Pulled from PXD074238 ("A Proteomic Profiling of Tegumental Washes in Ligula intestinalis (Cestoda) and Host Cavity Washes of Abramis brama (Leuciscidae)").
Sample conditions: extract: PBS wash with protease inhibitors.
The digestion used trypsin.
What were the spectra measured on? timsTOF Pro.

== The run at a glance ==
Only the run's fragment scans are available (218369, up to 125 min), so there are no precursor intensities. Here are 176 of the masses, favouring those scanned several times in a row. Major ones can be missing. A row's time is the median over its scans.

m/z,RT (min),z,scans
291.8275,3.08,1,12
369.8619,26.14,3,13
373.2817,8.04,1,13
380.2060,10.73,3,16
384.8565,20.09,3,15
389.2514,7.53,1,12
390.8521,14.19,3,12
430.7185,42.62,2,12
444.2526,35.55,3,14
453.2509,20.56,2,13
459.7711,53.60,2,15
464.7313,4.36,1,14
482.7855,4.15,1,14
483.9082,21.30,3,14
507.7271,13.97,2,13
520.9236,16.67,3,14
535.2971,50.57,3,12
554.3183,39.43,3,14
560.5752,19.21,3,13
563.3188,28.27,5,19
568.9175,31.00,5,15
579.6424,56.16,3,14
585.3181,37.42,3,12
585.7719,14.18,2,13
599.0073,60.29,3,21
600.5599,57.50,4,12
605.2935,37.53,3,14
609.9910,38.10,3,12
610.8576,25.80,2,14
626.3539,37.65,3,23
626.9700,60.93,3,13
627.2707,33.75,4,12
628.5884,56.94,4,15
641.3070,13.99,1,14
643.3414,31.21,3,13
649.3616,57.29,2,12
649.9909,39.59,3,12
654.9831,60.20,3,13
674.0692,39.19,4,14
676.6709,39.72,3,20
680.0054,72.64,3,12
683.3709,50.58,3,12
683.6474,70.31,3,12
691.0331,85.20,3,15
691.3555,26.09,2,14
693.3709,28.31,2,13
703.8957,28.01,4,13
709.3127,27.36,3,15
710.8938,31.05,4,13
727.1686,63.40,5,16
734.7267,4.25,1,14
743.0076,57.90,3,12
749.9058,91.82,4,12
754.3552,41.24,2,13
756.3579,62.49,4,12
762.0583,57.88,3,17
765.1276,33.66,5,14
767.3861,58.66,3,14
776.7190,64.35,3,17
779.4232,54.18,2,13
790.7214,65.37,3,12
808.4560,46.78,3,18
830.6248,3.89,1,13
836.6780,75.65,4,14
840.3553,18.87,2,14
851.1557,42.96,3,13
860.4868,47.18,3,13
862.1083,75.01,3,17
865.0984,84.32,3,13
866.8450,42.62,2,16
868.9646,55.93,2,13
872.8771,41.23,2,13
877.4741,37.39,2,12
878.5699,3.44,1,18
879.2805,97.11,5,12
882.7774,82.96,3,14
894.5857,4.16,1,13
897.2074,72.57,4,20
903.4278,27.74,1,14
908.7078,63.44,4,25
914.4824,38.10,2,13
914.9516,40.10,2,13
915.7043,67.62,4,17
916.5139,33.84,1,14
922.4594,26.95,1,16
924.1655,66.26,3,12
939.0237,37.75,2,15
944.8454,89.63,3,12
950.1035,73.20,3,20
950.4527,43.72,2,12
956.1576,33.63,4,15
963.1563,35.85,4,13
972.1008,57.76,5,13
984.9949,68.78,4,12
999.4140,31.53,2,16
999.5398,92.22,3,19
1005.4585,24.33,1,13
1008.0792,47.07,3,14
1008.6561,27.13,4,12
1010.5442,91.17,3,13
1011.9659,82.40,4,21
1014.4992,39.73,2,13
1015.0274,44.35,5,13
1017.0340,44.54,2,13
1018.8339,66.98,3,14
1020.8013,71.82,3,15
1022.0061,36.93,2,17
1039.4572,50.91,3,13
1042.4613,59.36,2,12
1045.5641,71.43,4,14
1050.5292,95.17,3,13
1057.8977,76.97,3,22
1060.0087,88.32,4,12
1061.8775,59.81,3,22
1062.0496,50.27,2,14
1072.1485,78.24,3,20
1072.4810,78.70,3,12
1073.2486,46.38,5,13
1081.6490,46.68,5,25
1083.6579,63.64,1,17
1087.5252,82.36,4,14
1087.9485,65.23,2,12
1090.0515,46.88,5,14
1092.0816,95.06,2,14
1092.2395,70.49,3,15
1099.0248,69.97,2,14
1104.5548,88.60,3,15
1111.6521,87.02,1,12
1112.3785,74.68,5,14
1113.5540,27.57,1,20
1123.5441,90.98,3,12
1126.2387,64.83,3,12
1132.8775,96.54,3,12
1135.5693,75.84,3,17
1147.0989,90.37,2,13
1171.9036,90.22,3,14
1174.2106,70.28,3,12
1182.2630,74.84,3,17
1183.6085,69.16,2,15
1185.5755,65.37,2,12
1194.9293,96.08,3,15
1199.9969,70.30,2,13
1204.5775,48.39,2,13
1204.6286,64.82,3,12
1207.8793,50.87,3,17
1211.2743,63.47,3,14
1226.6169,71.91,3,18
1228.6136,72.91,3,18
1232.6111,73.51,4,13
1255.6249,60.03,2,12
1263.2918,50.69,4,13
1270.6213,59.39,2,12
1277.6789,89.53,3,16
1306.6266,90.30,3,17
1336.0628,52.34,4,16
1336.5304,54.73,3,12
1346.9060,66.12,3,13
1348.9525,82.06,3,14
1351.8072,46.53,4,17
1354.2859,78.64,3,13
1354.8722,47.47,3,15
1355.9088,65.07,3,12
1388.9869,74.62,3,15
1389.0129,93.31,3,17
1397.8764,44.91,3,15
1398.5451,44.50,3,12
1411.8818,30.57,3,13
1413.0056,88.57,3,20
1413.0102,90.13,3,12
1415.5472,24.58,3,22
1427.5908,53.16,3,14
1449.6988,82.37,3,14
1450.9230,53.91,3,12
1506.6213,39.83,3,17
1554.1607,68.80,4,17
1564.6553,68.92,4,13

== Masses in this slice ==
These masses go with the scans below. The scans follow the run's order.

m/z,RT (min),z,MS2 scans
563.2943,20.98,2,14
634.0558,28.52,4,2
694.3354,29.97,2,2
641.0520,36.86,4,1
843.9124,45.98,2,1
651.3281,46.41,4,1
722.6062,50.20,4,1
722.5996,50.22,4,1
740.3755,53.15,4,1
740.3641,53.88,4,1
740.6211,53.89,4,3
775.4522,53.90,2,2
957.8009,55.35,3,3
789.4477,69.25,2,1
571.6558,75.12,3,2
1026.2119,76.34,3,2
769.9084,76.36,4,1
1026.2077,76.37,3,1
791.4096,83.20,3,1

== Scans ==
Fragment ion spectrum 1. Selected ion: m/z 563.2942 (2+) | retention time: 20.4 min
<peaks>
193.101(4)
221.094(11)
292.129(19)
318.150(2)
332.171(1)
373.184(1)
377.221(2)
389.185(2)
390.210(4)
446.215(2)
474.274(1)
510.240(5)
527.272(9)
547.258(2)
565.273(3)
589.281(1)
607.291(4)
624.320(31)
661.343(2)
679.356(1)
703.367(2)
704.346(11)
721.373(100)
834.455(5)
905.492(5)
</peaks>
Labelled peaks:
* 390.210 = y(3)+
* 527.272 = y(4)+
* 624.320 = y(5)+
* 721.373 = y(6)+
* 834.455 = y(7)+
* 905.492 = y(8)+
* 221.094 = b(2)+
* 292.129 = b(3)+
* 373.184 = y(3)-NH3+
* 510.240 = y(4)-NH3+
* 607.291 = y(5)-NH3+
* 703.367 = y(6)-H2O+
* 704.346 = y(6)-NH3+
* 193.101 = a(2)+
* 332.171 = int PPH
* 446.215 = int PPHN
Peptide: GYALPPHNSR[Methyl] - 0.85 or none of these - 0.15

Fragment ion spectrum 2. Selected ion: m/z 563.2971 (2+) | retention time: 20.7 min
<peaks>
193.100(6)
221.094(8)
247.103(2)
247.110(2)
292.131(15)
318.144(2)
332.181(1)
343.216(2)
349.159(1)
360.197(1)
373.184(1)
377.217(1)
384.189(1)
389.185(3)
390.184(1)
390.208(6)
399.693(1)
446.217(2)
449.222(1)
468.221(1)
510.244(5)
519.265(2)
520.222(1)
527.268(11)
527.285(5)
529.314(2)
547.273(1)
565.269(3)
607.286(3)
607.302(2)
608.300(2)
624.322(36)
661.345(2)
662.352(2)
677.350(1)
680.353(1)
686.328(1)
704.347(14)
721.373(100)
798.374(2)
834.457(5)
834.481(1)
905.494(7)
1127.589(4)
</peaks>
Same precursor as scan 1 and at about the same time. Recurring here: scan 1's b(2)+, b(3)+, y(3)+, y(4)+, y(5)+, y(6)+, y(7)+ and y(8)+.
Labelled peaks:
* 390.208 = y(3)+
* 527.268 = y(4)+
* 624.322 = y(5)+
* 721.373 = y(6)+
* 834.457 = y(7)+
* 905.494 = y(8)+
* 221.094 = b(2)+
* 292.131 = b(3)+
* 373.184 = y(3)-NH3+
* 510.244 = y(4)-NH3+
* 704.347 = y(6)-NH3+
* 349.159 = int PHN
* 446.217 = int PPHN
Peptide: GYALPPHNSR[Methyl] - 0.85 or none of these - 0.15

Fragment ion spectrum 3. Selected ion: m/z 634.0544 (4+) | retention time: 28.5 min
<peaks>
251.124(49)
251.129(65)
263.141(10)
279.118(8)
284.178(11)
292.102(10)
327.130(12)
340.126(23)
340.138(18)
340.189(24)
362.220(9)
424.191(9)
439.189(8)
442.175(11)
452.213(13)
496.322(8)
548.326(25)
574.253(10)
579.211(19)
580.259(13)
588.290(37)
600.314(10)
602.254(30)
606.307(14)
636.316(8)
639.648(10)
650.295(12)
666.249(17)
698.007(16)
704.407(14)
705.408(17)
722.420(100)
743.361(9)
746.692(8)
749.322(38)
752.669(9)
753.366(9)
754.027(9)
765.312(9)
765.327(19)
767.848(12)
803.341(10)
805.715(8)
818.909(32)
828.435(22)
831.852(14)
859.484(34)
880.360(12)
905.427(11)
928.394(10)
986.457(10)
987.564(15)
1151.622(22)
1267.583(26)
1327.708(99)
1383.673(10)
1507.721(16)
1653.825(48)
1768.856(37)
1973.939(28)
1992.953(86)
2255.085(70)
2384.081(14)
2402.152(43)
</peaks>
Labelled peaks:
* 496.322 = y(4)+
* 722.420 = y(6)+
* 859.484 = y(7)+
* 987.564 = y(8)+
* 1327.708 = y(11)+
* 1653.825 = y(14)+
* 1768.856 = y(15)+
* 1992.953 = y(17)+
* 698.007 = y(18)+++
* 2255.085 = y(19)+
* 2402.152 = y(20)+
* 279.118 = b(2)+
* 442.175 = b(3)+
* 765.327 = b(6)+
* 880.360 = b(7)+
* 704.407 = y(6)-H2O+
* 818.909 = y(14)-NH3++
* 765.312 = b(13)-NH3++
* 251.124 = a(2)+
* 327.130 = int DPN
* 340.126 = int SHD
* 439.189 = int VSHD
Peptide: MFYVSHDPNDPNEKHPELVHK - 0.99

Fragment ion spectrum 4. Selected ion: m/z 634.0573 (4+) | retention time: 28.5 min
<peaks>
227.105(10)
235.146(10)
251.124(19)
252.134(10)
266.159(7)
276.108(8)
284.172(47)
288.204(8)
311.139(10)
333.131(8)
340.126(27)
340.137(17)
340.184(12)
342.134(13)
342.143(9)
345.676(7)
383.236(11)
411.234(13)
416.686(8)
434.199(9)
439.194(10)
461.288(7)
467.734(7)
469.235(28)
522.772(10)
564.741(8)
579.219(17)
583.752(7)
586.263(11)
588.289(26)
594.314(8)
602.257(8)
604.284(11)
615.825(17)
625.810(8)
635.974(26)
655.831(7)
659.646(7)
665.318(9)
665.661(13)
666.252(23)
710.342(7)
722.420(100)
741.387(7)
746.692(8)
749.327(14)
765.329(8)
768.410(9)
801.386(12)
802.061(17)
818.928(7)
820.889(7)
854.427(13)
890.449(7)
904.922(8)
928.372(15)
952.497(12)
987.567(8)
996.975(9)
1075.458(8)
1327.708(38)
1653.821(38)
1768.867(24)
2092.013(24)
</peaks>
The same precursor as scan 3 and at about the same time. Recurring here: scan 3's b(6)+, y(6)+, y(8)+, y(11)+, y(14)+ and y(15)+.
Labelled peaks:
* 284.172 = y(2)+
* 383.236 = y(3)+
* 722.420 = y(6)+
* 987.567 = y(8)+
* 615.825 = y(10)++
* 1327.708 = y(11)+
* 1653.821 = y(14)+
* 1768.867 = y(15)+
* 635.974 = y(16)+++
* 996.975 = y(17)++
* 2092.013 = y(18)+
* 801.386 = y(20)+++
* 765.329 = b(6)+
* 266.159 = y(2)-H2O+
* 251.124 = a(2)+
* 311.139 = int FY
* 340.126 = int SHD
* 340.184 = int PEL
* 439.194 = int VSHD
* 469.235 = int PNEK
Peptide: MFYVSHDPNDPNEKHPELVHK - 0.99

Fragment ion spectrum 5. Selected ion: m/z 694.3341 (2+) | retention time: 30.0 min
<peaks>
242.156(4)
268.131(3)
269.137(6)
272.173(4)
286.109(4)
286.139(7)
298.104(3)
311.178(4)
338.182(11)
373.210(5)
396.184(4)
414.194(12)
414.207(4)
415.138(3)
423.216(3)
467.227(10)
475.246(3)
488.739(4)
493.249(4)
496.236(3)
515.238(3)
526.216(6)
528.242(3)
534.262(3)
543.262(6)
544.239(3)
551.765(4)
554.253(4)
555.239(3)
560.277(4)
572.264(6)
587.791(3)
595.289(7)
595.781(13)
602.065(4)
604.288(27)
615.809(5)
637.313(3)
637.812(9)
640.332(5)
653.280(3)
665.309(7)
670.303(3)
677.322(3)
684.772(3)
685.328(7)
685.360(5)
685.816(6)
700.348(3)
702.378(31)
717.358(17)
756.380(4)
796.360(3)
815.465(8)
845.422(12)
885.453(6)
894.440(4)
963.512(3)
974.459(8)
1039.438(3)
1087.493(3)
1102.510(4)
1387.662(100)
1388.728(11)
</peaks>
Labelled peaks:
* 338.182 = y(2)+
* 467.227 = y(3)+
* 604.288 = y(4)+
* 717.358 = y(5)+
* 845.422 = y(6)+
* 423.216 = y(6)++
* 974.459 = y(7)+
* 1102.510 = y(8)+
* 551.765 = y(8)++
* 595.289 = y(9)++
* 286.139 = b(3)+
* 414.194 = b(4)+
* 700.348 = y(5)-NH3+
* 414.207 = y(6)-H2O++
* 543.262 = y(8)-NH3++
* 268.131 = b(3)-H2O+
* 396.184 = b(4)-H2O+
* 526.216 = b(5)-NH3+
* 653.280 = b(6)-H2O+
* 685.328 = precursor-H2O++
* 685.816 = precursor-NH3++
* 1387.662 = precursor+
Peptide: [Formyl]-GISQEQLHEYR - 0.80 or none of these - 0.20

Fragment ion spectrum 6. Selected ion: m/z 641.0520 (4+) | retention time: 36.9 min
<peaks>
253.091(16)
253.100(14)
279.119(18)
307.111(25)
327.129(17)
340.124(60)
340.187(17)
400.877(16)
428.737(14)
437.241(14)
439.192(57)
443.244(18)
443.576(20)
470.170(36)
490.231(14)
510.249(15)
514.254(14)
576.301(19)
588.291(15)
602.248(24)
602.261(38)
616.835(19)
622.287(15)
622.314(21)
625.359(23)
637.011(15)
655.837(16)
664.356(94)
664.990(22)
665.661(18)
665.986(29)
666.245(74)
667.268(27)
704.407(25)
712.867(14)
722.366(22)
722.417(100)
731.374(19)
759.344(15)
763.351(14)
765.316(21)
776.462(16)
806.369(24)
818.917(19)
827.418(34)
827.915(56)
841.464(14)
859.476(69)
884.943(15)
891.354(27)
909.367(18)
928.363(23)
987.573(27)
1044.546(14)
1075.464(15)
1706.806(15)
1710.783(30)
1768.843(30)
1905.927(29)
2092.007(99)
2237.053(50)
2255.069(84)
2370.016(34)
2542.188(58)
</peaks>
Relative to scan 4, the neutral mass is about 27.98 Da heavier. Shared peaks include that scan's y(6)+, y(8)+, y(15)+ and y(18)+.
Labelled peaks:
* 625.359 = y(5)+
* 722.417 = y(6)+
* 859.476 = y(7)+
* 987.573 = y(8)+
* 664.356 = y(11)++
* 443.244 = y(11)+++
* 827.418 = y(14)++
* 1768.843 = y(15)+
* 884.943 = y(15)++
* 1905.927 = y(16)+
* 664.990 = y(17)+++
* 2092.007 = y(18)+
* 2255.069 = y(19)+
* 307.111 = b(2)+
* 470.170 = b(3)+
* 704.407 = y(6)-H2O+
* 841.464 = y(7)-H2O+
* 655.837 = y(11)-NH3++
* 712.867 = y(12)-H2O++
* 818.917 = y(14)-NH3++
* 2237.053 = y(19)-H2O+
* 279.119 = a(2)+
* 253.091 = int HD
* 327.129 = int DPN
* 340.124 = int SHD
* 340.187 = int PEL
* 439.192 = int VSHD
* 667.268 = int PNDPNE
* 443.576 = y(11)+++ M+1
* 827.915 = y(14)++ M+1
Peptide: [Formyl]-MFYVSHDPNDPNEKHPELVHK - 0.75 or none of these - 0.25

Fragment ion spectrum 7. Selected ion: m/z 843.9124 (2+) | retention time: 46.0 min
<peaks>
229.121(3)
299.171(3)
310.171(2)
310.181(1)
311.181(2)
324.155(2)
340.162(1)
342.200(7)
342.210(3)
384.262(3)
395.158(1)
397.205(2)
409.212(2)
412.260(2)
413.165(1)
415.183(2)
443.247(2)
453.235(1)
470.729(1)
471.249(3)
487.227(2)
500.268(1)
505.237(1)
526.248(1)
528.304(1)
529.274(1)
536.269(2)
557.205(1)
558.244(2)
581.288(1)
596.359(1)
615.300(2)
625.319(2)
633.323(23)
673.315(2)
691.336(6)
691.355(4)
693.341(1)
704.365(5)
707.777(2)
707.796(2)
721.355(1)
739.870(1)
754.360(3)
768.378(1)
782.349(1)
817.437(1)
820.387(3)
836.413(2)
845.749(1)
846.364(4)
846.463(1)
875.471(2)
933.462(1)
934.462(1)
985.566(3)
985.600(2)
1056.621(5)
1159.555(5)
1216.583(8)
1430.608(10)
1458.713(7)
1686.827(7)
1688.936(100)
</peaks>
Labelled peaks:
* 691.336 = y(7)+
* 820.387 = y(8)+
* 933.462 = y(9)+
* 1159.555 = y(11)+
* 1216.583 = y(12)+
* 673.315 = y(13)++
* 1458.713 = y(14)+
* 229.121 = b(2)+
* 342.200 = b(3)+
* 471.249 = b(4)+
* 625.319 = b(6)+
* 754.360 = b(7)+
* 721.355 = y(14)-NH3++
* 453.235 = b(4)-H2O+
* 443.247 = a(4)+
* 1686.827 = precursor+
Peptide: VELEGPEIEGPEGGFK - 0.50 or VEIEGPEIEGPEGGFK - 0.50
I/L variants: identical fragment masses.

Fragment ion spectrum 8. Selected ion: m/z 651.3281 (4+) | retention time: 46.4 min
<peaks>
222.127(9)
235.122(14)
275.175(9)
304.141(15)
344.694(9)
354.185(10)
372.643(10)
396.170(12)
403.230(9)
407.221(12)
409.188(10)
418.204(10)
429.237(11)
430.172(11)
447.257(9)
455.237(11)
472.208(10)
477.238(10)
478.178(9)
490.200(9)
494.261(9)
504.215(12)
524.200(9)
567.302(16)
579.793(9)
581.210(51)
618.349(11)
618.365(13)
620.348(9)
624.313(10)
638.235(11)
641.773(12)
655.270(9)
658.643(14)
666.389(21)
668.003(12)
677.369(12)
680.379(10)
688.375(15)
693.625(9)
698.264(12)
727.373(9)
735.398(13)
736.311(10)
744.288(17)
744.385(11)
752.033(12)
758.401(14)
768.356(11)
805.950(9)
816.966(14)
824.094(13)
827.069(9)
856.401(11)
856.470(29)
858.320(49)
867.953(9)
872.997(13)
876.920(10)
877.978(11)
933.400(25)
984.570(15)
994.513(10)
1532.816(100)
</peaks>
Labelled peaks:
* 403.230 = y(3)+
* 688.375 = y(5)+
* 344.694 = y(5)++
* 856.470 = y(7)+
* 984.570 = y(8)+
* 666.389 = y(11)++
* 1532.816 = y(13)+
* 872.997 = y(15)++
* 620.348 = y(16)+++
* 235.122 = b(2)+
* 524.200 = b(4)+
* 581.210 = b(5)+
* 744.288 = b(6)+
* 372.643 = b(6)++
* 858.320 = b(7)+
* 758.401 = y(13)-NH3++
Peptide: HPEC[Carbamidomethyl]GYNLVNSPHLKPAWVLDR - 0.99

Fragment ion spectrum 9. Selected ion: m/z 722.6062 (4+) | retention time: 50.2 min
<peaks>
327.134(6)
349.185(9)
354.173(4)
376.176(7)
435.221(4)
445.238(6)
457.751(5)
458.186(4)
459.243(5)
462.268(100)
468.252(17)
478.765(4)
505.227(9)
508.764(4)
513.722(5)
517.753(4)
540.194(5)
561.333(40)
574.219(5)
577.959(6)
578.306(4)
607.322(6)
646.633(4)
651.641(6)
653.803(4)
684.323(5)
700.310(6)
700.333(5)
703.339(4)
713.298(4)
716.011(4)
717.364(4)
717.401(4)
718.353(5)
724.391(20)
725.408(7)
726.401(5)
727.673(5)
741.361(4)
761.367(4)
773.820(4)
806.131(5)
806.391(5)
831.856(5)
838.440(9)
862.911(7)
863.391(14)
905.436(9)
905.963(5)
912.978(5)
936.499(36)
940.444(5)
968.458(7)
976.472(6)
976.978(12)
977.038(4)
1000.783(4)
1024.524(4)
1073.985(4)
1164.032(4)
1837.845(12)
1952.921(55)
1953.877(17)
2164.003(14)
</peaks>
Labelled peaks:
* 349.185 = y(3)+
* 462.268 = y(4)+
* 561.333 = y(5)+
* 724.391 = y(6)+
* 838.440 = y(7)+
* 468.252 = y(8)++
* 862.911 = b(15)++
* 1837.845 = b(16)+
* 1952.921 = b(17)+
* 651.641 = b(17)+++
* 2164.003 = b(19)+
* 1164.032 = b(20)++
* 445.238 = y(4)-NH3+
* 459.243 = y(8)-H2O++
* 968.458 = b(17)-NH3++
* 1073.985 = b(19)-NH3++
* 718.353 = precursor-NH3++++
Peptide: HLTDLNW[Oxidation]ENLKGGDDLDPNYVLSSR - 0.20 or H[Oxidation]LTDLNWENLKGGDDLDPNYVLSSR - 0.15 or none of these - 0.65
Too few site-determining ions to place the modification firmly.

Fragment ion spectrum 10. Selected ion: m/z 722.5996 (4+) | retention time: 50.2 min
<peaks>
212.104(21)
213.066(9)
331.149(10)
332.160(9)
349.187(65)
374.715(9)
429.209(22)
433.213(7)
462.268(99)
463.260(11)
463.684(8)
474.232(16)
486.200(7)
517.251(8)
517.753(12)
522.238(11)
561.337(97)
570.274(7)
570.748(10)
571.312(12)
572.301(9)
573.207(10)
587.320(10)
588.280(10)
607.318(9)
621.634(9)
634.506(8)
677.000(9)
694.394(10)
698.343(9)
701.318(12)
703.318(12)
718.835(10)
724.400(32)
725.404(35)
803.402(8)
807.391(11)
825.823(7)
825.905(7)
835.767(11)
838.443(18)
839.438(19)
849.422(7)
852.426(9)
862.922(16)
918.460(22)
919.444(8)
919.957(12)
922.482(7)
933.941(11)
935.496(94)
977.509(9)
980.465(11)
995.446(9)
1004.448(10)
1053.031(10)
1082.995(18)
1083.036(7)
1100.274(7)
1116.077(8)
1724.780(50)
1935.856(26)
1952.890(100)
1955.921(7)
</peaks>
Labelled peaks:
* 349.187 = y(3)+
* 462.268 = y(4)+
* 561.337 = y(5)+
* 724.400 = y(6)+
* 838.443 = y(7)+
* 935.496 = y(8)+
* 1724.780 = b(15)+
* 919.444 = b(16)++
* 1952.890 = b(17)+
* 332.160 = y(3)-NH3+
* 918.460 = y(8)-NH3+
* 517.251 = y(9)-NH3++
* 1935.856 = b(17)-NH3+
* 212.104 = int PN
* 474.232 = int PNYV
* 587.320 = int PNYVL
Peptide: HLTDLNW[Oxidation]ENLKGGDDLDPNYVLSSR - 0.20 or H[Oxidation]LTDLNWENLKGGDDLDPNYVLSSR - 0.15 or none of these - 0.65
Too few site-determining ions to place the modification firmly.

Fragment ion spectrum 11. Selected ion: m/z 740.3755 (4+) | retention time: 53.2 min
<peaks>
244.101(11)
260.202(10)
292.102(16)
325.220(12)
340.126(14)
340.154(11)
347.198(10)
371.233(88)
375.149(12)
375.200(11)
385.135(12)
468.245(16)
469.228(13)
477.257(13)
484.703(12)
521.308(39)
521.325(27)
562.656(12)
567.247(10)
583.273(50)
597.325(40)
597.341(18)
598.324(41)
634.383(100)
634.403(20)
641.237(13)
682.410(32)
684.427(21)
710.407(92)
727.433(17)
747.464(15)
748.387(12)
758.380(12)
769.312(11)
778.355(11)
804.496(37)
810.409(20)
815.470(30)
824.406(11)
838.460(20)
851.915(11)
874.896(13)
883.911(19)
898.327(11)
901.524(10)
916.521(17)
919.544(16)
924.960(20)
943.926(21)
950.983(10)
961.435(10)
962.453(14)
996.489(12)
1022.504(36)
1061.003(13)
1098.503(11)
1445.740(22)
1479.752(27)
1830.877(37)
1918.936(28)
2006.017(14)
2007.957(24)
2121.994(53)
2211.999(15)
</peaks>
Labelled peaks:
* 260.202 = y(2)+
* 521.308 = y(4)+
* 634.383 = y(5)+
* 747.464 = y(6)+
* 804.496 = y(7)+
* 1445.740 = y(13)+
* 810.409 = y(15)++
* 371.233 = b(3)+
* 597.325 = b(5)+
* 710.407 = b(6)+
* 838.460 = b(7)+
* 477.257 = b(8)++
* 901.524 = y(8)-NH3+
* 758.380 = y(14)-NH3++
* 950.983 = y(18)-NH3++
* 347.198 = b(6)-NH3++
* 468.245 = b(8)-H2O++
* 1022.504 = b(9)-H2O+
* 961.435 = b(18)-NH3++
* 682.410 = a(6)+
* 340.126 = int SHD
* 375.200 = int INF
* 469.228 = int IEPE
* 583.273 = int PELQD
* 598.324 = b(5)+ M+1
Peptide: KIEPELQDSAQVSSHDSSTNGLINFLK as its M+1 isotope - 0.65 or KIEPELQDSAQ[Deamidated]VSSHDSSTNGLINFLK - 0.20 or none of these - 0.15
The extra dalton could be deamidation or an isotope peak.

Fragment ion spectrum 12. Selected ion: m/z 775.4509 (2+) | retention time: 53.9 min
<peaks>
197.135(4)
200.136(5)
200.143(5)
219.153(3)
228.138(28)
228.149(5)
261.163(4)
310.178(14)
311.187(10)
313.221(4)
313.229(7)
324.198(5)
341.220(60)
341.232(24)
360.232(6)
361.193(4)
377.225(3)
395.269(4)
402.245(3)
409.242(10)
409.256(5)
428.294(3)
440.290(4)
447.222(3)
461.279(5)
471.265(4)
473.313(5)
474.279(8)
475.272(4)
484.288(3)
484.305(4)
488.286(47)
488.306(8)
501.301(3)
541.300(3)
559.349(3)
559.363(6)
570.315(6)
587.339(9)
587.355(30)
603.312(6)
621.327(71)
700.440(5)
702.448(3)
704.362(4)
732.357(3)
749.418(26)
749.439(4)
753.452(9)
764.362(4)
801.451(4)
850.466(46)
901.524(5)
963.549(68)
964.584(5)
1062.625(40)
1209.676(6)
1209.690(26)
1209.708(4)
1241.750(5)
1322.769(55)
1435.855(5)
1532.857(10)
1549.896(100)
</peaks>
Labelled peaks:
* 310.178 = y(2)+
* 409.242 = y(3)+
* 621.327 = y(5)+
* 749.418 = y(6)+
* 850.466 = y(7)+
* 963.549 = y(8)+
* 1062.625 = y(9)+
* 1209.690 = y(10)+
* 1322.769 = y(11)+
* 1435.855 = y(12)+
* 228.138 = b(2)+
* 341.220 = b(3)+
* 488.286 = b(4)+
* 587.355 = b(5)+
* 700.440 = b(6)+
* 603.312 = y(5)-H2O+
* 324.198 = b(3)-NH3+
* 471.265 = b(4)-NH3+
* 200.143 = a(2)+
* 313.221 = a(3)+
* 559.363 = a(5)+
* 1549.896 = precursor+
* 440.290 = int ITKP
* 461.279 = int FVIT
* 473.313 = int ILFV
Peptide: NILFVITKPDVYK - 0.99

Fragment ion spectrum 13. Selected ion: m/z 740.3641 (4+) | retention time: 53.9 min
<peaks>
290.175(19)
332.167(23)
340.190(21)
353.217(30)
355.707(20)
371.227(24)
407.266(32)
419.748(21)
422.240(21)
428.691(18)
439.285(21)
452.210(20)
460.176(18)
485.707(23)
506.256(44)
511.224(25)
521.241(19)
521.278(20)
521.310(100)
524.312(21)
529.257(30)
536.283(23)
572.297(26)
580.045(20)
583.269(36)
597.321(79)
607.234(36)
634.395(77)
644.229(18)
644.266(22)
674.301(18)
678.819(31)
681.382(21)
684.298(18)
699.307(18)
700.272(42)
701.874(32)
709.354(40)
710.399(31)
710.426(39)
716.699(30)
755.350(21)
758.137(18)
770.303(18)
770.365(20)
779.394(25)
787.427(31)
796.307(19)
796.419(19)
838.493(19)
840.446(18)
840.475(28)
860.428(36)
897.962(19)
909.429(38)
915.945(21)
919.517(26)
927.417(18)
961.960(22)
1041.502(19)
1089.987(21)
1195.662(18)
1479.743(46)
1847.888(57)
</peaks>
Labelled peaks:
* 407.266 = y(3)+
* 521.310 = y(4)+
* 634.395 = y(5)+
* 919.517 = y(8)+
* 860.428 = y(16)++
* 1847.888 = y(17)+
* 371.227 = b(3)+
* 597.321 = b(5)+
* 710.399 = b(6)+
* 355.707 = b(6)++
* 915.945 = y(17)-NH3++
* 353.217 = b(3)-H2O+
* 583.269 = int PELQD
Peptide: KIEPELQDSAQVSSHDSSTN[Deamidated]GLINFLK - 0.85 or none of these - 0.15

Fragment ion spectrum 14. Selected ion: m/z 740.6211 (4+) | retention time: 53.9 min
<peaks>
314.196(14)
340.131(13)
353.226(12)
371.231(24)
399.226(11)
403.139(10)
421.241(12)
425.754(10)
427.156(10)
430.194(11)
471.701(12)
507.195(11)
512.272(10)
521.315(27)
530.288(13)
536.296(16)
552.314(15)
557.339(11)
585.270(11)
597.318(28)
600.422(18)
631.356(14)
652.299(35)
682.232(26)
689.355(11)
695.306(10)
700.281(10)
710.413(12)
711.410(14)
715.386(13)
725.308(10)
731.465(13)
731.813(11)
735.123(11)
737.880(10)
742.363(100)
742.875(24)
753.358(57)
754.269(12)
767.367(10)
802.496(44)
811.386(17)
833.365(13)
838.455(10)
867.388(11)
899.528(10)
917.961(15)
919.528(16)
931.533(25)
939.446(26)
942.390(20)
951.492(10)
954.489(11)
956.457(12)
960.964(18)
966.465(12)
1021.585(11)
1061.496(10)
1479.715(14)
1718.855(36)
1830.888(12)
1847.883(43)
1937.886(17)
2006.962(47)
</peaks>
Labelled peaks: -
Peptide: unidentified

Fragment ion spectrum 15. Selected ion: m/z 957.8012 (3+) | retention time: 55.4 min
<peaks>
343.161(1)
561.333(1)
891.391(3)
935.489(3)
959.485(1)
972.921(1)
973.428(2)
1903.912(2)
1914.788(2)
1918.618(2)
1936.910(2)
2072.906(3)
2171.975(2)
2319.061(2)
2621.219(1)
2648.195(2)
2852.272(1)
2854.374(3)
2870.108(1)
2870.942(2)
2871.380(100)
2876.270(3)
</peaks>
Labelled peaks:
* 561.333 = y(5)+
* 935.489 = y(8)+
* 2621.219 = y(23)+
* 1936.910 = b(17)+
* 2871.380 = precursor+
Peptide: HLTDLNWENLKGGDDLDPNYVLSSR - 0.60 or none of these - 0.40

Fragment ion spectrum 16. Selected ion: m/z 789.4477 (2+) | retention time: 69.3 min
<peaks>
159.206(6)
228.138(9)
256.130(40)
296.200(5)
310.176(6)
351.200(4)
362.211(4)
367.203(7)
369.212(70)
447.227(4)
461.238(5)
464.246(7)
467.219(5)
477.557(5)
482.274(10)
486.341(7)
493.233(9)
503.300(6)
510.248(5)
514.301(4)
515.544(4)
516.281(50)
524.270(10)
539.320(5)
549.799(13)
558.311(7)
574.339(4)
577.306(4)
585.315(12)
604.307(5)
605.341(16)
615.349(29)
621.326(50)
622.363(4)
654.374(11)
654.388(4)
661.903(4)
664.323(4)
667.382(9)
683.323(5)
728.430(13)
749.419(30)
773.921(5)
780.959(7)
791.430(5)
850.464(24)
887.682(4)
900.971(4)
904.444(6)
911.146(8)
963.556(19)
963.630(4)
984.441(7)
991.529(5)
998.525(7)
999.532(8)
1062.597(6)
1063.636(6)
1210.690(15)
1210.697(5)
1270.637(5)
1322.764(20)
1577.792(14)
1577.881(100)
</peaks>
Compared with scan 12, the neutral mass is about 27.99 Da heavier. Shared peaks include scan 12's y(2)+, y(5)+, y(6)+, y(7)+, y(8)+ and y(11)+. Shifted by that mass: that scan's b(2)+ to 256.130, b(3)+ to 369.212, b(4)+ to 516.281, b(5)+ to 615.349, b(6)+ to 728.430.
Labelled peaks:
* 310.176 = y(2)+
* 524.270 = y(4)+
* 621.326 = y(5)+
* 749.419 = y(6)+
* 850.464 = y(7)+
* 963.556 = y(8)+
* 482.274 = y(8)++
* 605.341 = y(10)++
* 1322.764 = y(11)+
* 256.130 = b(2)+
* 369.212 = b(3)+
* 516.281 = b(4)+
* 615.349 = b(5)+
* 728.430 = b(6)+
* 604.307 = y(5)-NH3+
* 351.200 = b(3)-H2O+
* 228.138 = a(2)+
* 1577.881 = precursor+
Peptide: [Formyl]-NILFVITKPDVYK - 0.90

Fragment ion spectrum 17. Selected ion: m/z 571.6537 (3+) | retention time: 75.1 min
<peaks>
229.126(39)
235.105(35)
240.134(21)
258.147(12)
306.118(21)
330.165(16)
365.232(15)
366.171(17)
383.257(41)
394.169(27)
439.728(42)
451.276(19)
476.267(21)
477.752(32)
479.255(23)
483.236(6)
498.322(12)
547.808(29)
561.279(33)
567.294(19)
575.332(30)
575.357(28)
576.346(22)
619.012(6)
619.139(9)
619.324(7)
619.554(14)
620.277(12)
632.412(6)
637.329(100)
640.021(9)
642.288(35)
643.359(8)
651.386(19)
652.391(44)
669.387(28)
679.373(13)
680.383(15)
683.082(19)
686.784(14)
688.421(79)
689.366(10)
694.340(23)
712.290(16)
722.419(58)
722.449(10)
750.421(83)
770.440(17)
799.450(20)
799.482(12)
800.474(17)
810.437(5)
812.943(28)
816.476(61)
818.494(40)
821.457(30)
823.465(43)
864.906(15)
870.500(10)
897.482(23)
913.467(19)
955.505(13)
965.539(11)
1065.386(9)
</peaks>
Labelled peaks:
* 476.267 = y(4)+
* 575.332 = y(5)+
* 688.421 = y(6)+
* 816.476 = y(7)+
* 821.457 = y(14)++
* 637.329 = b(6)+
* 750.421 = b(7)+
* 897.482 = b(8)+
* 258.147 = y(2)-H2O+
* 799.450 = y(7)-NH3+
* 812.943 = y(14)-NH3++
* 619.324 = b(6)-H2O+
* 722.419 = a(7)+
* 330.165 = int SIE
* 479.255 = int LIHD
Peptide: ASLIHDIFQLVSIEK - 0.99

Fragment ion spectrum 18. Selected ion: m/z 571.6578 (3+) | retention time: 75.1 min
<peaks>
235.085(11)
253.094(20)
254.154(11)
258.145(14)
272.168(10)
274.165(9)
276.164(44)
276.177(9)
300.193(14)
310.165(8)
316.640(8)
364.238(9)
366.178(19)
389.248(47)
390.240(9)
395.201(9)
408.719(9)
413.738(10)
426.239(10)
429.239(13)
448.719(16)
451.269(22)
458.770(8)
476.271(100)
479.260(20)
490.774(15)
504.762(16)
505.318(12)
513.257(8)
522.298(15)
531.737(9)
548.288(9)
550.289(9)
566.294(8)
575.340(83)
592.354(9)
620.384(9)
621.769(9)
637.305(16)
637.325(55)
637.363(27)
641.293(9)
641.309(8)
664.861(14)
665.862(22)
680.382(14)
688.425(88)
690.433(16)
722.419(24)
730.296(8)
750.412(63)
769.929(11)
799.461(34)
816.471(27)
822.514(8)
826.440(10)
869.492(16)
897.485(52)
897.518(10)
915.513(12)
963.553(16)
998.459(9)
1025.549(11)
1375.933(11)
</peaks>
The same precursor as scan 17 and at about the same time. Shared peaks include scan 17's b(6)+, b(7)+, b(8)+, y(4)+, y(5)+, y(6)+ and y(7)+.
Labelled peaks:
* 476.271 = y(4)+
* 575.340 = y(5)+
* 688.425 = y(6)+
* 816.471 = y(7)+
* 963.553 = y(8)+
* 664.861 = y(11)++
* 522.298 = b(5)+
* 637.325 = b(6)+
* 750.412 = b(7)+
* 897.485 = b(8)+
* 1025.549 = b(9)+
* 258.145 = y(2)-H2O+
* 799.461 = y(7)-NH3+
* 254.154 = b(3)-H2O+
* 310.165 = b(6)-H2O++
* 504.762 = b(9)-NH3++
* 722.419 = a(7)+
* 869.492 = a(8)+
* 253.094 = int HD
* 300.193 = int LVS
* 366.178 = int IHD
* 451.269 = int SLIH
* 479.260 = int LIHD
Peptide: ASLIHDIFQLVSIEK - 0.99

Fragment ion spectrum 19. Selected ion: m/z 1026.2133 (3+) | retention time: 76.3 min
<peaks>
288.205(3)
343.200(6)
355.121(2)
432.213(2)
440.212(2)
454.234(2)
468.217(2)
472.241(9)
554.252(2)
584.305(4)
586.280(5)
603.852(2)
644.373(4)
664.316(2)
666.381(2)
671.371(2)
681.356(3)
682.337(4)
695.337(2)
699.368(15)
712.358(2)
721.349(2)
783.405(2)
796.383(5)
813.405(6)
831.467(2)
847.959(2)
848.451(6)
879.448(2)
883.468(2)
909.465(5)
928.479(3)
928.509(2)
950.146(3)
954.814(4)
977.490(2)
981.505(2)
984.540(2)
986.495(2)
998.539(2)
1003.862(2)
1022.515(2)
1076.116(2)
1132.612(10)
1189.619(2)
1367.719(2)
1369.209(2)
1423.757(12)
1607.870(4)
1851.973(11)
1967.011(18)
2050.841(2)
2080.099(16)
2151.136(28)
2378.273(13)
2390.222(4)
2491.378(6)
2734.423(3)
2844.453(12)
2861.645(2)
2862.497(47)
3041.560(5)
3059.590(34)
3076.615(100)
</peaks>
Labelled peaks:
* 288.205 = y(2)+
* 644.373 = y(6)+
* 603.852 = y(11)++
* 1423.757 = y(13)+
* 1607.870 = y(15)+
* 847.959 = y(16)++
* 883.468 = y(17)++
* 1967.011 = y(19)+
* 2080.099 = y(20)+
* 2151.136 = y(21)+
* 1132.612 = y(22)++
* 2378.273 = y(23)+
* 1189.619 = y(23)++
* 2491.378 = y(24)+
* 2734.423 = y(26)+
* 1367.719 = y(26)++
* 2862.497 = y(27)+
* 343.200 = b(3)+
* 472.241 = b(4)+
* 586.280 = b(5)+
* 699.368 = b(6)+
* 813.405 = b(7)+
* 2844.453 = y(27)-H2O+
* 454.234 = b(4)-H2O+
* 681.356 = b(6)-H2O+
* 682.337 = b(6)-NH3+
* 796.383 = b(7)-NH3+
* 909.465 = b(8)-NH3+
* 671.371 = a(6)+
* 3076.615 = precursor+
* 355.121 = int GC[Carbamidomethyl]H
Peptide: TIQENLNLALNSASAIGC[Carbamidomethyl]HVVNIGALDLR - 0.99

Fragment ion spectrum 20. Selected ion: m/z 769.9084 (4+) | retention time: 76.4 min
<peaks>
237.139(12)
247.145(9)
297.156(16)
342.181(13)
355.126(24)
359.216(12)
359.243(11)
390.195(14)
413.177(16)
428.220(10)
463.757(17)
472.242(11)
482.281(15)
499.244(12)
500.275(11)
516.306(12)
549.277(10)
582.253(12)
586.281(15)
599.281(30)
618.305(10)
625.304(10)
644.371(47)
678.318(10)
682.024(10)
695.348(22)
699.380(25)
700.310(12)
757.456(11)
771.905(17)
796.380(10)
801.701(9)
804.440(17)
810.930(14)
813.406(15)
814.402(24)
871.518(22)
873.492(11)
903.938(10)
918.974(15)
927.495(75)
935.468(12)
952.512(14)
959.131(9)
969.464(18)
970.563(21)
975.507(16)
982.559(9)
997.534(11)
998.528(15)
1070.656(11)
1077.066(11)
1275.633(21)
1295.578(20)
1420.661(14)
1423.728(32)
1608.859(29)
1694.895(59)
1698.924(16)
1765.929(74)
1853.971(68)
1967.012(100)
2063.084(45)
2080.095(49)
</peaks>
Same neutral mass as scan 19, in a different charge state and at about the same time. The peaks in common include scan 19's b(4)+, b(5)+, b(6)+, b(7)+, y(6)+, y(13)+, y(19)+ and y(20)+.
Labelled peaks:
* 516.306 = y(4)+
* 644.371 = y(6)+
* 757.456 = y(7)+
* 970.563 = y(9)+
* 1423.728 = y(13)+
* 804.440 = y(15)++
* 1694.895 = y(16)+
* 1765.929 = y(17)+
* 1967.012 = y(19)+
* 2080.095 = y(20)+
* 472.242 = b(4)+
* 586.281 = b(5)+
* 699.380 = b(6)+
* 813.406 = b(7)+
* 997.534 = b(9)+
* 975.507 = y(19)-NH3++
* 2063.084 = y(20)-NH3+
* 796.380 = b(7)-NH3+
Peptide: TIQENLNLALNSASAIGC[Carbamidomethyl]HVVNIGALDLR - 0.99

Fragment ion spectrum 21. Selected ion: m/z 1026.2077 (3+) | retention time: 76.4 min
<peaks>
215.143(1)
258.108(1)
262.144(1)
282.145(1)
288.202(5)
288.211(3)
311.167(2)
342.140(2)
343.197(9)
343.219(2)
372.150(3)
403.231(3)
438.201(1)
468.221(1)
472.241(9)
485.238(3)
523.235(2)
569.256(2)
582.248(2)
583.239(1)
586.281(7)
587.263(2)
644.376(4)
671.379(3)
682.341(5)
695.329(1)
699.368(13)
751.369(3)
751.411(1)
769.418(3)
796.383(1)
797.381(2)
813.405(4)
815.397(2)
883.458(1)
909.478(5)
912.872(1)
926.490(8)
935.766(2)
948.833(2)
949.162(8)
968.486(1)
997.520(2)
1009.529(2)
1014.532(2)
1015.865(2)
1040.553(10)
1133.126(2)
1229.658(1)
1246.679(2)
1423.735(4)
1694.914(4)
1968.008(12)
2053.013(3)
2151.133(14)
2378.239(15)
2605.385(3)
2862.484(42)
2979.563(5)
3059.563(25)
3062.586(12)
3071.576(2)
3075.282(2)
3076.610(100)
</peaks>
Same neutral mass as scan 20, at another charge and at about the same time. Shared peaks include that scan's b(4)+, b(5)+, b(6)+, b(7)+, b(9)+, y(6)+, y(13)+ and y(16)+.
Labelled peaks:
* 288.202 = y(2)+
* 403.231 = y(3)+
* 644.376 = y(6)+
* 1423.735 = y(13)+
* 1694.914 = y(16)+
* 883.458 = y(17)++
* 1040.553 = y(20)++
* 2151.133 = y(21)+
* 2378.239 = y(23)+
* 2605.385 = y(25)+
* 2862.484 = y(27)+
* 215.143 = b(2)+
* 343.197 = b(3)+
* 472.241 = b(4)+
* 586.281 = b(5)+
* 699.368 = b(6)+
* 813.405 = b(7)+
* 926.490 = b(8)+
* 997.520 = b(9)+
* 569.256 = b(5)-NH3+
* 682.341 = b(6)-NH3+
* 796.383 = b(7)-NH3+
* 909.478 = b(8)-NH3+
* 3076.610 = precursor+
* 258.108 = int QE
* 372.150 = int QEN
* 485.238 = int IQEN
Peptide: TIQENLNLALNSASAIGC[Carbamidomethyl]HVVNIGALDLR - 0.99

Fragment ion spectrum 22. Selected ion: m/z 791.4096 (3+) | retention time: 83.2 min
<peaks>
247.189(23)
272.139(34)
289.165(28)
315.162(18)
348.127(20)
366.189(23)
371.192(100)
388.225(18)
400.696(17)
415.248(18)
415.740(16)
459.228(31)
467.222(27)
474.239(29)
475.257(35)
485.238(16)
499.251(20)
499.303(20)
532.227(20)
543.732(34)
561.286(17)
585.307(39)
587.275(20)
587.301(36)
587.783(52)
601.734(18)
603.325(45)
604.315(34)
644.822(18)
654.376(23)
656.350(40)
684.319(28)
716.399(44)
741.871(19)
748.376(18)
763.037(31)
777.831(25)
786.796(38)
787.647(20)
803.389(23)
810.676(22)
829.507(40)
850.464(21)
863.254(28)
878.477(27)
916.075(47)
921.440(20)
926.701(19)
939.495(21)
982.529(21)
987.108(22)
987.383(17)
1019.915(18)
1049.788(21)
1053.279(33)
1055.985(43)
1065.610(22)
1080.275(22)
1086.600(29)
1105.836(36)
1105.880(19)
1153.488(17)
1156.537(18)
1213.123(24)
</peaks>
Labelled peaks:
* 289.165 = y(2)+
* 388.225 = y(3)+
* 475.257 = y(4)+
* 603.325 = y(5)+
* 716.399 = y(6)+
* 415.248 = y(7)++
* 1086.600 = y(9)+
* 474.239 = b(5)+
* 272.139 = y(2)-NH3+
* 585.307 = y(5)-H2O+
* 656.350 = y(11)-NH3++
* 1156.537 = b(11)-NH3+
* 371.192 = int QEL
* 499.251 = int QELQ
Peptide: MTAGLNQTVQELQELLQSVNR - 0.90

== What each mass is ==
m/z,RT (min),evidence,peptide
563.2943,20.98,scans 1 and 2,GYALPPHNSR[Methyl]
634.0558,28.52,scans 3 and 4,MFYVSHDPNDPNEKHPELVHK
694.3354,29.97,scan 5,[Formyl]-GISQEQLHEYR (uncertain)
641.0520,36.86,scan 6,[Formyl]-MFYVSHDPNDPNEKHPELVHK (uncertain)
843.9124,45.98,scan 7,VELEGPEIEGPEGGFK (I or L uncertain)
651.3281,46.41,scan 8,HPEC[Carbamidomethyl]GYNLVNSPHLKPAWVLDR
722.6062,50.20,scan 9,HLTDLNW[Oxidation]ENLKGGDDLDPNYVLSSR (only a guess)
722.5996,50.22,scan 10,HLTDLNW[Oxidation]ENLKGGDDLDPNYVLSSR (only a guess)
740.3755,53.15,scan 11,KIEPELQDSAQVSSHDSSTNGLINFLK as its M+1 isotope (uncertain)
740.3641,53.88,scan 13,KIEPELQDSAQVSSHDSSTN[Deamidated]GLINFLK
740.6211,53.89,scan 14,unlabelled
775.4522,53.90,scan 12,NILFVITKPDVYK
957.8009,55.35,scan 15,HLTDLNWENLKGGDDLDPNYVLSSR (uncertain)
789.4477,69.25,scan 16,[Formyl]-NILFVITKPDVYK
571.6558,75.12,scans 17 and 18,ASLIHDIFQLVSIEK
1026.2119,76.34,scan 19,TIQENLNLALNSASAIGC[Carbamidomethyl]HVVNIGALDLR
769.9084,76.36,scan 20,TIQENLNLALNSASAIGC[Carbamidomethyl]HVVNIGALDLR
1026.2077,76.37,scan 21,TIQENLNLALNSASAIGC[Carbamidomethyl]HVVNIGALDLR
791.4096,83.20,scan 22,MTAGLNQTVQELQELLQSVNR